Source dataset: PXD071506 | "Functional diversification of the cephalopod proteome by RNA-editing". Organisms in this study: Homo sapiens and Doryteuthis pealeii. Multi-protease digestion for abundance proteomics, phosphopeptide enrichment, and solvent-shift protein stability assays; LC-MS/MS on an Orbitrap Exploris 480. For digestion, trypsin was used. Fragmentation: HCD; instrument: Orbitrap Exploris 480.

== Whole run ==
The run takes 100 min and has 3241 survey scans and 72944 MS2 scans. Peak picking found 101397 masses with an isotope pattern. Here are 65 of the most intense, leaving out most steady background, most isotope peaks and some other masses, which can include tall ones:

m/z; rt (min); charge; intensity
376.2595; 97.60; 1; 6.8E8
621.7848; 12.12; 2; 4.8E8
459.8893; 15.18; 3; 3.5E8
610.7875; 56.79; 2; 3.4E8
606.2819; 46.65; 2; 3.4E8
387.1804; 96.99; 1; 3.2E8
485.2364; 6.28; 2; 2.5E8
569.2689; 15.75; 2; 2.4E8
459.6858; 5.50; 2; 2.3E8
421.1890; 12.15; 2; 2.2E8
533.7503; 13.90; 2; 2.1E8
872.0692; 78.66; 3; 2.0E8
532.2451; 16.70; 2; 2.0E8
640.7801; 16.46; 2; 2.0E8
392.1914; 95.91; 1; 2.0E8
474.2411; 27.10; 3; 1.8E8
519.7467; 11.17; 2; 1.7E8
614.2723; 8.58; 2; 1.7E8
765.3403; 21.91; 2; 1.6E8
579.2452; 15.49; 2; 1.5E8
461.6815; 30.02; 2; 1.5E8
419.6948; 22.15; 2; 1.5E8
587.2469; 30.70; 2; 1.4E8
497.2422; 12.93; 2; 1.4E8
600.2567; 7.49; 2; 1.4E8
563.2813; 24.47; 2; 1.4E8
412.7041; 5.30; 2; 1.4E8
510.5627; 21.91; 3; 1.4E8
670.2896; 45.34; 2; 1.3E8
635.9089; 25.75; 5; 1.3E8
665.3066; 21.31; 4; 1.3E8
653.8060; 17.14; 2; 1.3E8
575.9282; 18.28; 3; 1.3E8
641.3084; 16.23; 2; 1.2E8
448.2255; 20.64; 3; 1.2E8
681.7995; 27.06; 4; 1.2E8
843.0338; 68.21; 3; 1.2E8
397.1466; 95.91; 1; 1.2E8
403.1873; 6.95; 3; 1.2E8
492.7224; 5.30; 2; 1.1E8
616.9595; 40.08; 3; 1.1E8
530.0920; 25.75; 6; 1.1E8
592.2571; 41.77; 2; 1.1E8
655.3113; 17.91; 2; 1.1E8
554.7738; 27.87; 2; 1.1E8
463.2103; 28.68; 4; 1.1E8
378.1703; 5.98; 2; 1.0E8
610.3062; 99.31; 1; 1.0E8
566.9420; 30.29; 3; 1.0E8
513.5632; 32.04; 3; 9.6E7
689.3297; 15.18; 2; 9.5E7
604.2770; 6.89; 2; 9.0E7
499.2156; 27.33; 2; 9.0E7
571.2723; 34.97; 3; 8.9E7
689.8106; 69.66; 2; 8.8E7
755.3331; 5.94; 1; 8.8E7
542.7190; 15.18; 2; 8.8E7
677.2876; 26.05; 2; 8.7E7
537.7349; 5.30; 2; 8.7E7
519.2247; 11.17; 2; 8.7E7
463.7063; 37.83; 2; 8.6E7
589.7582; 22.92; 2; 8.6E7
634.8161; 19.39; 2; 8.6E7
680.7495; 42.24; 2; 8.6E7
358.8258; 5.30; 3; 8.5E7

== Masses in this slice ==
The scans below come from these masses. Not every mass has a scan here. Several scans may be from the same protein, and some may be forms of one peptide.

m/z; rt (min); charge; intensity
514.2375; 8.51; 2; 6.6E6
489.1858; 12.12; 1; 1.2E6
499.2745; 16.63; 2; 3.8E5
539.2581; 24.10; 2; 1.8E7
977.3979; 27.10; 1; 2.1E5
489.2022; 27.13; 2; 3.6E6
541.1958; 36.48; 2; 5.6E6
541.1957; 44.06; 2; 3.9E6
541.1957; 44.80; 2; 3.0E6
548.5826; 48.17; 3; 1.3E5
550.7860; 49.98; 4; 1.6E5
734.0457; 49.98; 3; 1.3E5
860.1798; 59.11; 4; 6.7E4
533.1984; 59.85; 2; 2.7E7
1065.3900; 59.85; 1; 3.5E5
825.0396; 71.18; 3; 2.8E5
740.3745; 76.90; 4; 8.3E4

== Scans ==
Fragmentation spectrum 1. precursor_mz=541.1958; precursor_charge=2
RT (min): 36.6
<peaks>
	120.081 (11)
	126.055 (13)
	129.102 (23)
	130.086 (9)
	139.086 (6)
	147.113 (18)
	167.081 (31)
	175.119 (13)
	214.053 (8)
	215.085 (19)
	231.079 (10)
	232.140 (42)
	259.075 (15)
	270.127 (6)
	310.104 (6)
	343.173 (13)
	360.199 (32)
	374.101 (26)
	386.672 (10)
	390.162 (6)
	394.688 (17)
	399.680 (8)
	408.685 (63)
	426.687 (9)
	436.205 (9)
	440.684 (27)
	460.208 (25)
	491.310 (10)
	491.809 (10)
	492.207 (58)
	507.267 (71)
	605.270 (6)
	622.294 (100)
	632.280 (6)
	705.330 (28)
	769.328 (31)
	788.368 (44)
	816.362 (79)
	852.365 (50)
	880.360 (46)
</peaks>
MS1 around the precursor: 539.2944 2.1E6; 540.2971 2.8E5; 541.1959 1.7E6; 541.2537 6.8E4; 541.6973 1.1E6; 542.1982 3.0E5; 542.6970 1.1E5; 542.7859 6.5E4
Proposed sequence: MT(ph)M(ox)DFQGR [very high, 99%]
Fragment matches: {"y1 +R": 175.119, "y2 +G": 232.140, "y3 +Q": 360.199, "y4 +F": 507.267, "y5 +D": 622.294, "y6 +M(ox)": 769.328, "y3-NH3": 343.173, "y5-NH3": 605.270, "y6-CH4SO": 705.330, "y7-H3PO4": 852.365, "y7-H3PO4²⁺": 426.687, "b2-H3PO4": 215.085, "parent-H3PO4²⁺": 492.207, "immonium F": 120.081}

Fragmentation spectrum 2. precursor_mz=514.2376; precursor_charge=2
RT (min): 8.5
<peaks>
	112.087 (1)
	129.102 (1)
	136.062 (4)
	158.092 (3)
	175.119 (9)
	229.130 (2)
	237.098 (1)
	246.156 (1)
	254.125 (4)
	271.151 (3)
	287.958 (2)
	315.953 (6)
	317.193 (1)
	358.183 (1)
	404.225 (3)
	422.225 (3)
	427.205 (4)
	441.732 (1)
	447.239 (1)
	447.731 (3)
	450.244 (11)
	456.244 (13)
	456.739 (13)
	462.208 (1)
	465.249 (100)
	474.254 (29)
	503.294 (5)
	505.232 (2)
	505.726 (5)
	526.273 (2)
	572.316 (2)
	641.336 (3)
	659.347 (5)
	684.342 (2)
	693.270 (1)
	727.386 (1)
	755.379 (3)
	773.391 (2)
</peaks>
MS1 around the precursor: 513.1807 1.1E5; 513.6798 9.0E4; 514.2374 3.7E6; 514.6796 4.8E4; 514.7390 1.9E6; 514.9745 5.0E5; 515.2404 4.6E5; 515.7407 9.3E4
Proposed sequence: NRSS(ph)VSAAR [high, 95%]
Fragment matches: {"y1 +R": 175.119, "y2 +A": 246.156, "y3 +A": 317.193, "y4 +S": 404.225, "y5 +V": 503.294, "b2 +NR": 271.151, "b3 +S": 358.183, "y1-NH3": 158.092, "y2-NH3": 229.130, "y6-H3PO4": 572.316, "y7-H3PO4": 659.347, "b2-NH3": 254.125, "b4-H3PO4": 427.205, "b5-H3PO4": 526.273, "b6-H2O": 693.270, "b7-H3PO4": 684.342, "b8-H3PO4": 755.379, "parent-H3PO4²⁺": 465.249, "parent-H2O²⁺": 505.232, "parent-NH3²⁺": 505.726, "immonium R-NH3": 112.087}

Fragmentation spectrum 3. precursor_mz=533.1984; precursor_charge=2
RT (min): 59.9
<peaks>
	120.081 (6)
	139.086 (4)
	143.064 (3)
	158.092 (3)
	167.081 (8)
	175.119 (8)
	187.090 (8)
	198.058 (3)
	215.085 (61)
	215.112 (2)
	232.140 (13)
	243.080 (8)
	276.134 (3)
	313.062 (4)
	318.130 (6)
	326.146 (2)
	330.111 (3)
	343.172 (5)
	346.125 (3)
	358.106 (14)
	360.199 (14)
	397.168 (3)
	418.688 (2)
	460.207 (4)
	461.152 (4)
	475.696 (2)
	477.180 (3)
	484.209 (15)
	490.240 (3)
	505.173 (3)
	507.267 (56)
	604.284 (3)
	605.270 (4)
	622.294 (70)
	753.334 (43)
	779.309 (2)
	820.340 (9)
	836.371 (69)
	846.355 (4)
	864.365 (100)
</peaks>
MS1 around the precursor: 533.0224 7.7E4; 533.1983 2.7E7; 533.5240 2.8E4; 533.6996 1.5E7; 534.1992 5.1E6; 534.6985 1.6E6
Relative to scan 1, the neutral mass is about 15.99 Da lighter. The peaks in common include scan 1's y1, y2, y3, y4 and y5. Shifted by that mass: scan 1's y6 to 753.334.
Proposed sequence: MT(ph)MDFQGR [very high, 99%]
Fragment matches: {"y1 +R": 175.119, "y2 +G": 232.140, "y3 +Q": 360.199, "y4 +F": 507.267, "y5 +D": 622.294, "y6 +M": 753.334, "b2 +MT(ph)": 313.062, "y1-NH3": 158.092, "y2-NH3": 215.112, "y3-NH3": 343.172, "y4-NH3": 490.240, "y5-H2O": 604.284, "y5-NH3": 605.270, "y7-H3PO4": 836.371, "y7-H3PO4²⁺": 418.688, "b2-H3PO4": 215.085, "b3-H3PO4": 346.125, "b4-H3PO4": 461.152, "parent-H3PO4²⁺": 484.209, "internal-FQ": 276.134, "immonium F": 120.081}

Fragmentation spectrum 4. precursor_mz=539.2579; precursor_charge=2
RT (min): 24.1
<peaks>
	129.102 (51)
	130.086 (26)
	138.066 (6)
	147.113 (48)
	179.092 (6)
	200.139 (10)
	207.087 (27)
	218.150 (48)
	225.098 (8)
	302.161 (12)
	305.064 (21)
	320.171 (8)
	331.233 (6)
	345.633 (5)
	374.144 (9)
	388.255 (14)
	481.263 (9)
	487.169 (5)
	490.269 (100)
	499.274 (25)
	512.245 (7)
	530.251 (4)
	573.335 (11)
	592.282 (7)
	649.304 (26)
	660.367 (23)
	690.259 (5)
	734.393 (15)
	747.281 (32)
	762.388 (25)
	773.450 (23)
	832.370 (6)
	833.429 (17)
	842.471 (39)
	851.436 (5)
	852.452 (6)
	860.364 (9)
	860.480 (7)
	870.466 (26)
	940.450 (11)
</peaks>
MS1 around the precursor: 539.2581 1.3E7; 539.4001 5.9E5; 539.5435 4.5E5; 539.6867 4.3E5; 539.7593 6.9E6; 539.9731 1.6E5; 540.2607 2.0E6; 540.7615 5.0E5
Proposed sequence: HS(ph)ISGQGLAK [very high, 99%]
Fragment matches: {"y1 +K": 147.113, "y2 +A": 218.150, "y3 +L": 331.233, "y4 +G": 388.255, "y6 +GQ": 573.335, "y7 +S": 660.367, "y8 +I": 773.450, "y9 +S(ph)": 940.450, "b2 +HS(ph)": 305.064, "b6": 690.259, "b6²⁺": 345.633, "b7 +G": 747.281, "b7²⁺": 374.144, "b8 +L": 860.364, "y1-H2O": 129.102, "y1-NH3": 130.086, "y2-H2O": 200.139, "y9-H3PO4": 842.471, "b2-H3PO4": 207.087, "b3-H3PO4": 320.171, "b4-H2O": 487.169, "b6-H3PO4": 592.282, "b7-H3PO4": 649.304, "b8-H3PO4": 762.388, "b9-H3PO4": 833.429, "a8": 832.370, "parent-H3PO4²⁺": 490.269, "parent-H2O²⁺": 530.251}

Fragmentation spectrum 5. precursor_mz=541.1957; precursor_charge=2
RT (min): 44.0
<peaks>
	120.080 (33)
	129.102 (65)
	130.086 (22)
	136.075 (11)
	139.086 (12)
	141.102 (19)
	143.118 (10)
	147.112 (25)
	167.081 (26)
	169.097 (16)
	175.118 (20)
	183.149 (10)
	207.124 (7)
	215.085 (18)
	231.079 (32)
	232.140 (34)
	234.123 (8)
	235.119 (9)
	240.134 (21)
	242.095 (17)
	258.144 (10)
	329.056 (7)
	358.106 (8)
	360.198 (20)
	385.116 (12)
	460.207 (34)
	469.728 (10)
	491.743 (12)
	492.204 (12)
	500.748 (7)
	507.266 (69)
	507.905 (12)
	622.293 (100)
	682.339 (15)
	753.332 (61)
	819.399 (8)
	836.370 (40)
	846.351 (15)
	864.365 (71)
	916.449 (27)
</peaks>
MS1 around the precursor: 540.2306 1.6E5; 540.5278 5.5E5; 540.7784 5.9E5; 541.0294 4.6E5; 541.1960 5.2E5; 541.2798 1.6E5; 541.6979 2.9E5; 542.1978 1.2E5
Same precursor as scan 1, but 7 min later. A modification may sit on another residue here, which would move the fragments between the two sites. Recurring here: scan 1's y1, y2, y3, y4 and y5.
Proposed sequence: M(ox)T(ph)MDFQGR [very high, 99%]
Fragment matches: {"y1 +R": 175.118, "y2 +G": 232.140, "y3 +Q": 360.198, "y4 +F": 507.266, "y5 +D": 622.293, "y6 +M": 753.332, "b2 +M(ox)T(ph)": 329.056, "y7-H3PO4": 836.370, "b2-H3PO4": 231.079, "parent-H3PO4²⁺": 492.204, "immonium F": 120.080}

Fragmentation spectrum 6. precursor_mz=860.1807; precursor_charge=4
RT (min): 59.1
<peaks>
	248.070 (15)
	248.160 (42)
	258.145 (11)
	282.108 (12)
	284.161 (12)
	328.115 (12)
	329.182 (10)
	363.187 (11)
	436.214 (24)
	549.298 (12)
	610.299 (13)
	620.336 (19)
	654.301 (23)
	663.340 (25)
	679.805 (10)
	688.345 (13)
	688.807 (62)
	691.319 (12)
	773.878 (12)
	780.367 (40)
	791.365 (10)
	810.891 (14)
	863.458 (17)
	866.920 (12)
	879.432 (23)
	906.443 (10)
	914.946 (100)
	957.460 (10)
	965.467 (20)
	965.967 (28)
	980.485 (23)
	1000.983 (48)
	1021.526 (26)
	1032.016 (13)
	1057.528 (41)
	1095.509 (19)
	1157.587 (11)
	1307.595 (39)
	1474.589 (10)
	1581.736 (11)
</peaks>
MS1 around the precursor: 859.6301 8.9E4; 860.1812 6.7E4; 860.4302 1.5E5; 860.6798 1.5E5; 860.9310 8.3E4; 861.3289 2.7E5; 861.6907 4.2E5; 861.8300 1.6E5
Proposed sequence: TINKDGS(ph)KVTTVLATPGQGPDRPQEIGYADTK [low, 60%]; else TINKDGSKVT(ph)TVLATPGQGPDRPQEIGYADTK [very low, 15%]; else T(ph)INKDGSKVTTVLATPGQGPDRPQEIGYADTK [very low, 10%]; else anything else [very low, 15%]
Positional isomers that this scan does not fully resolve.
Fragment matches (top candidate): {"y2 +TK": 248.160, "y3 +D": 363.187, "y14²⁺": 773.878, "y17²⁺ +PGQ": 914.946, "y17³⁺": 610.299, "y18²⁺ +T": 965.467, "y19²⁺ +A": 1000.983, "y20²⁺ +L": 1057.528, "y22²⁺ +TV": 1157.587, "b3 +TIN": 329.182, "y18²⁺+i": 965.967}

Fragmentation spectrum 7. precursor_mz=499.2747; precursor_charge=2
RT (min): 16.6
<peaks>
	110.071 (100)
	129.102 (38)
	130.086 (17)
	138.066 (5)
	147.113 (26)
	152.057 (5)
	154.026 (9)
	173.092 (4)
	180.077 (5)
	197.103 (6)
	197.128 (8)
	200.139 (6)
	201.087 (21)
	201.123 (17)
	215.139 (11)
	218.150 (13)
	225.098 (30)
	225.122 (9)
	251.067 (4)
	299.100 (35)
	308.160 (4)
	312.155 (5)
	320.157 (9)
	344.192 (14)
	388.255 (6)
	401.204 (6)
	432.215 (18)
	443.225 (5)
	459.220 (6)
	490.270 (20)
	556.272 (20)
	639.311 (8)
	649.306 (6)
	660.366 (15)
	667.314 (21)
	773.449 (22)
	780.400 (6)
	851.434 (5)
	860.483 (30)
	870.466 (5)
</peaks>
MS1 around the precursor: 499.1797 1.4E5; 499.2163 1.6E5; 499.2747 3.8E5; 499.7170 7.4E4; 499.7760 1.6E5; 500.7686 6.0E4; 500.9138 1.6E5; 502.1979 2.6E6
Relative to scan 4, the neutral mass is about 79.97 Da lighter. Shared peaks include scan 4's y1, y2, y4, y7 and y8. Moved by the same mass: scan 4's b2 to 225.098, b7 to 667.314, b8 to 780.400, y9 to 860.483.
Proposed sequence: HSISGQGLAK [very high, 99%]
Fragment matches: {"y1 +K": 147.113, "y2 +A": 218.150, "y4 +GL": 388.255, "y7 +SGQ": 660.366, "y8 +I": 773.449, "y9 +S": 860.483, "b2 +HS": 225.098, "b7": 667.314, "b8 +L": 780.400, "b9 +A": 851.434, "y1-H2O": 129.102, "y1-NH3": 130.086, "y2-H2O": 200.139, "y2-NH3": 201.123, "b7-H2O": 649.306, "a2": 197.103, "parent-H2O²⁺": 490.270, "immonium H": 110.071}

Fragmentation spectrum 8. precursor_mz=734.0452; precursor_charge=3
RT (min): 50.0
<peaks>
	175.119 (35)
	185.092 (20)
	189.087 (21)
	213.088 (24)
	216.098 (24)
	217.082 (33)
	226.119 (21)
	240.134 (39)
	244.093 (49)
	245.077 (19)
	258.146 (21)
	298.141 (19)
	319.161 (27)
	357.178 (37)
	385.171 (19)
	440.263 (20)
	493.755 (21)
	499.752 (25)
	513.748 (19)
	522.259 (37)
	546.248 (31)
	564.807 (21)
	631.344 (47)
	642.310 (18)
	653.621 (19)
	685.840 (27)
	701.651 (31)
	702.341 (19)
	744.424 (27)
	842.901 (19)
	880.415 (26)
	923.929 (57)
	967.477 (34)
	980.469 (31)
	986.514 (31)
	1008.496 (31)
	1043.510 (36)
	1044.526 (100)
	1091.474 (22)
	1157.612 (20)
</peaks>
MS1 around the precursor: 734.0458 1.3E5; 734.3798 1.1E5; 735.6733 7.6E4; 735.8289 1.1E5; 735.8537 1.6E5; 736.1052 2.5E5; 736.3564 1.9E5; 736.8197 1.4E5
Proposed sequence: KKNQEATNELGDQIDQLQK [high, 90%]
Fragment matches: {"y5": 631.344, "y6 +I": 744.424, "y9 +GDQ": 1044.526, "y10 +L": 1157.612, "b9": 1043.510, "b9²⁺": 522.259, "b15²⁺": 842.901, "y2-NH3": 258.146, "b9-NH3²⁺": 513.748, "internal-NEL": 357.178}

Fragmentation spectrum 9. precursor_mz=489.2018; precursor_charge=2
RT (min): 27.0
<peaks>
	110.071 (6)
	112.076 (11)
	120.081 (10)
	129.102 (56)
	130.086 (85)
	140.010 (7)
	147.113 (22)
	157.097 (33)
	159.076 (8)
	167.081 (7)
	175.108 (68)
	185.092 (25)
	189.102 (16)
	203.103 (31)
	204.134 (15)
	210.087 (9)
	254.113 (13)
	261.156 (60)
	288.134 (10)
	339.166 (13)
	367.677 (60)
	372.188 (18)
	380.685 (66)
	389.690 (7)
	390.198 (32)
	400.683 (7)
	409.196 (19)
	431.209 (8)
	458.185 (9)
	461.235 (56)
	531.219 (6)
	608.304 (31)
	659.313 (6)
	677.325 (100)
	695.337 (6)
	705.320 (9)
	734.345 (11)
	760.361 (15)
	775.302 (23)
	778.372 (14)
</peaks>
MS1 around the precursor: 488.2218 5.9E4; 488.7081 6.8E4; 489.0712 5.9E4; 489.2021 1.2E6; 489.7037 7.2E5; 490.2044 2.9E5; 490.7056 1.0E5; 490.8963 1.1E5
Proposed sequence: TTS(ph)FAEGGK [very high, 99%]
Fragment matches: {"y1 +K": 147.113, "y2 +G": 204.134, "y3 +G": 261.156, "y4 +E": 390.198, "y5 +A": 461.235, "y6 +F": 608.304, "y7 +S(ph)": 775.302, "b2 +TT": 203.103, "y1-H2O": 129.102, "y1-NH3": 130.086, "y4-H2O": 372.188, "y7-H3PO4": 677.325, "y7-H3PO4²⁺": 339.166, "y8-H3PO4": 778.372, "y8-H3PO4²⁺": 389.690, "b2-H2O": 185.092, "a2": 175.108, "immonium F": 120.081}

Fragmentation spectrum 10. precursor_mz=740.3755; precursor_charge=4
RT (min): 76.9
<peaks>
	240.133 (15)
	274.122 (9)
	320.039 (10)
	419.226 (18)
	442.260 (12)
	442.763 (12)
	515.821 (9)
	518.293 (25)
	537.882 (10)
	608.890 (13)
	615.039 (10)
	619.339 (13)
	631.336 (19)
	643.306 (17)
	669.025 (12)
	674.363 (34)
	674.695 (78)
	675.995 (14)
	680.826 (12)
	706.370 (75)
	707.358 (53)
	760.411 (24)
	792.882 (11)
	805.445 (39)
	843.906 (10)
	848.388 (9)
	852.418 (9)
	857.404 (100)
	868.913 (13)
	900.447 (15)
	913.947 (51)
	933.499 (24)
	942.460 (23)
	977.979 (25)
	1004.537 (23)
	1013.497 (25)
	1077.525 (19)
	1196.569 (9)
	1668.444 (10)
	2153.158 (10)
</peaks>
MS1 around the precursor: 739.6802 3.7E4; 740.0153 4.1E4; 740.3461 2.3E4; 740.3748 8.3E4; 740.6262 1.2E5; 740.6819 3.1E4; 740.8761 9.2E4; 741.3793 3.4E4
Proposed sequence: KAAENELADASDRVNELQAQVSTVGSQK [high, 90%]
Fragment matches: {"y4": 419.226, "y5 +V": 518.293, "y6 +T": 619.339, "y7 +S": 706.370, "y8 +V": 805.445, "y9 +Q": 933.499, "y10 +A": 1004.537, "b6": 643.306, "b9 +LAD": 942.460, "b10 +A": 1013.497, "b15²⁺": 792.882, "b16²⁺ +E": 857.404, "b17²⁺ +L": 913.947, "b18²⁺ +Q": 977.979, "b19³⁺ +A": 675.995, "b20²⁺ +Q": 1077.525, "b16-H2O²⁺": 848.388}

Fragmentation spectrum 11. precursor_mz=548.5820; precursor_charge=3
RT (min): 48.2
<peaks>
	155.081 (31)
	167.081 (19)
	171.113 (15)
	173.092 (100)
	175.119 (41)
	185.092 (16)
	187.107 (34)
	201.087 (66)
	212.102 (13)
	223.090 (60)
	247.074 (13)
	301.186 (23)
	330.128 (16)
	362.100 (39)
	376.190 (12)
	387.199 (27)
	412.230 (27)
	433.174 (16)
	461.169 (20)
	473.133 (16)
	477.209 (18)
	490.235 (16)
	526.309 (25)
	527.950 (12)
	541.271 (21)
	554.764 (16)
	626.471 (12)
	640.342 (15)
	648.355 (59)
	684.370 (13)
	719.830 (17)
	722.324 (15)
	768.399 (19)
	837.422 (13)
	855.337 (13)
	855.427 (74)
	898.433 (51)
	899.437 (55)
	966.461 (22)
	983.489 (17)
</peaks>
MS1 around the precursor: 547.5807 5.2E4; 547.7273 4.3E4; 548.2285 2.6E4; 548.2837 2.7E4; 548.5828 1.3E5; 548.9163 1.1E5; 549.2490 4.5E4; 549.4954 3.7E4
Proposed sequence: AEMDDVQSQVEHAGK [very high, 99%]
Fragment matches: {"y4": 412.230, "y5 +E": 541.271, "y6 +V": 640.342, "y7 +Q": 768.399, "y8 +S": 855.427, "y9 +Q": 983.489, "y13²⁺": 722.324, "b2 +AE": 201.087, "y2-NH3": 187.107, "y7-NH3²⁺": 376.190, "y8-H2O": 837.422, "y9-NH3": 966.461, "a2": 173.092, "internal-DDV": 330.128, "internal-MDD": 362.100, "internal-MDDV": 461.169}

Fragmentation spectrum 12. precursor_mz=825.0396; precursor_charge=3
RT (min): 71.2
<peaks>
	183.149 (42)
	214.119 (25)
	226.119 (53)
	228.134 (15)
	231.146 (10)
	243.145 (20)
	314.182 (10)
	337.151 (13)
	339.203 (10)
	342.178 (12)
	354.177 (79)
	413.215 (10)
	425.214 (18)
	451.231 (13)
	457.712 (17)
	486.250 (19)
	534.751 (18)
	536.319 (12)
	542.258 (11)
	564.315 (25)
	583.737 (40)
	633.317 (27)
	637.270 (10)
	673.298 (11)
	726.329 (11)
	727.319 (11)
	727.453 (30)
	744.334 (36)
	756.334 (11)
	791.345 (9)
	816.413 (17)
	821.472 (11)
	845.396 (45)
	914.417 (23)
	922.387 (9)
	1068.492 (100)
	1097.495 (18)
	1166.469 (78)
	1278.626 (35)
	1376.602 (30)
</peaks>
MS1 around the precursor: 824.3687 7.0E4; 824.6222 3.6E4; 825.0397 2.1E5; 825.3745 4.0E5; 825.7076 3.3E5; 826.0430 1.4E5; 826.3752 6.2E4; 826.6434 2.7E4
Proposed sequence: GGVQAEMAPQQPIPGS(ph)PDFHAMK [very high, 99%]
Fragment matches: {"y4": 486.250, "y5 +F": 633.317, "y7 +PD": 845.396, "y10 +PGS(ph)": 1166.469, "y10²⁺": 583.737, "y12 +PI": 1376.602, "b3 +GGV": 214.119, "b4 +Q": 342.178, "b5 +A": 413.215, "b6 +E": 542.258, "b7 +M": 673.298, "b8 +A": 744.334, "b11 +PQQ": 1097.495, "y8-H3PO4": 914.417, "y8-H3PO4²⁺": 457.712, "y10-H3PO4": 1068.492, "y10-H3PO4²⁺": 534.751, "y12-H3PO4": 1278.626, "b8-H2O": 726.329, "a4": 314.182, "internal-PQ": 226.119, "internal-VQ": 228.134, "internal-QPI": 339.203, "internal-PQQ": 354.177, "internal-APQQ": 425.214, "internal-PQQP": 451.231, "internal-PQQPI": 564.315}

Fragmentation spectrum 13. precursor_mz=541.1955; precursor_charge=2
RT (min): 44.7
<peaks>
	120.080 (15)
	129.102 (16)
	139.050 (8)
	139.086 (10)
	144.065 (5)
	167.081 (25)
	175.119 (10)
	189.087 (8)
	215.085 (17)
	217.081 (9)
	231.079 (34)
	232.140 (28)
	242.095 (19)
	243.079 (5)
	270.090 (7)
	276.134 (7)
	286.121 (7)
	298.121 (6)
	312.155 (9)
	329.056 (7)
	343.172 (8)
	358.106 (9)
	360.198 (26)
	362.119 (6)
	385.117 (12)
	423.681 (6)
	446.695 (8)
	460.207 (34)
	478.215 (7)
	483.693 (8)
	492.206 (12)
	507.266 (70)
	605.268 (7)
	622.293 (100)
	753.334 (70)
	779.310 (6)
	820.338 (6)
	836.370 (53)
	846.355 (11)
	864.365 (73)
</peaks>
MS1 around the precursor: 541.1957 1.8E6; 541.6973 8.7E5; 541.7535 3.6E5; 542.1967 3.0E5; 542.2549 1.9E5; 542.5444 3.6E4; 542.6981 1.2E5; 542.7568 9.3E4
The same precursor as scan 5. Shared peaks include scan 5's b2, y1, y2, y3, y4, y5 and y6.
Proposed sequence: M(ox)T(ph)MDFQGR [very high, 99%]
Fragment matches: {"y1 +R": 175.119, "y2 +G": 232.140, "y3 +Q": 360.198, "y4 +F": 507.266, "y5 +D": 622.293, "y6 +M": 753.334, "b2 +M(ox)T(ph)": 329.056, "y3-NH3": 343.172, "y5-NH3": 605.268, "y7-H3PO4": 836.370, "b2-H3PO4": 231.079, "b3-H3PO4": 362.119, "parent-H3PO4²⁺": 492.206, "internal-FQ": 276.134, "immonium F": 120.080}

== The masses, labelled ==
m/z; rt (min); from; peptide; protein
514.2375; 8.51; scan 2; NRSS(ph)VSAAR; MYH
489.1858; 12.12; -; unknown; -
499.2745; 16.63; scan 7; HSISGQGLAK; AP180
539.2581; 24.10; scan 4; HS(ph)ISGQGLAK; AP180
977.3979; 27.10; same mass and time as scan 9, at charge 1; TTS(ph)FAEGGK; GSK3
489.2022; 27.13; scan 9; TTS(ph)FAEGGK; GSK3
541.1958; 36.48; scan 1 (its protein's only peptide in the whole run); MT(ph)M(ox)DFQGR; Reflectin-like protein A1 (D3UA43) (rests on one peptide)
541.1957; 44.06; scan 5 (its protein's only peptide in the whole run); M(ox)T(ph)MDFQGR; Reflectin-like protein A1 (D3UA43) (rests on one peptide)
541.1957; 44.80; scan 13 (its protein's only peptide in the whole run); M(ox)T(ph)MDFQGR; Reflectin-like protein A1 (D3UA43) (rests on one peptide)
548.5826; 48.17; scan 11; AEMDDVQSQVEHAGK; MYH
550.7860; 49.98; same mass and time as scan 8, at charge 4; KKNQEATNELGDQIDQLQK; MYH
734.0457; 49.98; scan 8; KKNQEATNELGDQIDQLQK; MYH
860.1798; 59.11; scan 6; TINKDGS(ph)KVTTVLATPGQGPDRPQEIGYADTK (site uncertain); GSK3
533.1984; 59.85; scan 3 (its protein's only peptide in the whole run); MT(ph)MDFQGR; Reflectin-like protein A1 (D3UA43) (rests on one peptide)
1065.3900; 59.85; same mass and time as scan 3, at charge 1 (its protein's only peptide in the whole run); MT(ph)MDFQGR; Reflectin-like protein A1 (D3UA43) (rests on one peptide)
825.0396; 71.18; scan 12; GGVQAEMAPQQPIPGS(ph)PDFHAMK; AP180
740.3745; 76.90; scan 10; KAAENELADASDRVNELQAQVSTVGSQK; MYH

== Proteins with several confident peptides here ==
- Scans 2, 8, 10 and 11: 4 peptides of Myosin heavy chain isoform C (MYH, G4V4Y8, Doryteuthis pealeii). These scans cover residues 1194-1212, 1226-1240, 1700-1727 and 1924-1932 of its 1948 residues.
- Scans 4, 7 and 12: 2 peptides of Clathrin assembly protein AP180 (AP180, Q9U6M6, Doryteuthis pealeii). These scans cover residues 15-24 and 113-135 of its 751 residues.
- Scans 6 and 9: 2 peptides of Glycogen synthase kinase 3 (GSK3, A0A8E6P5B8, Doryteuthis pealeii). These scans cover residues 7-15 and 30-61 of its 427 residues.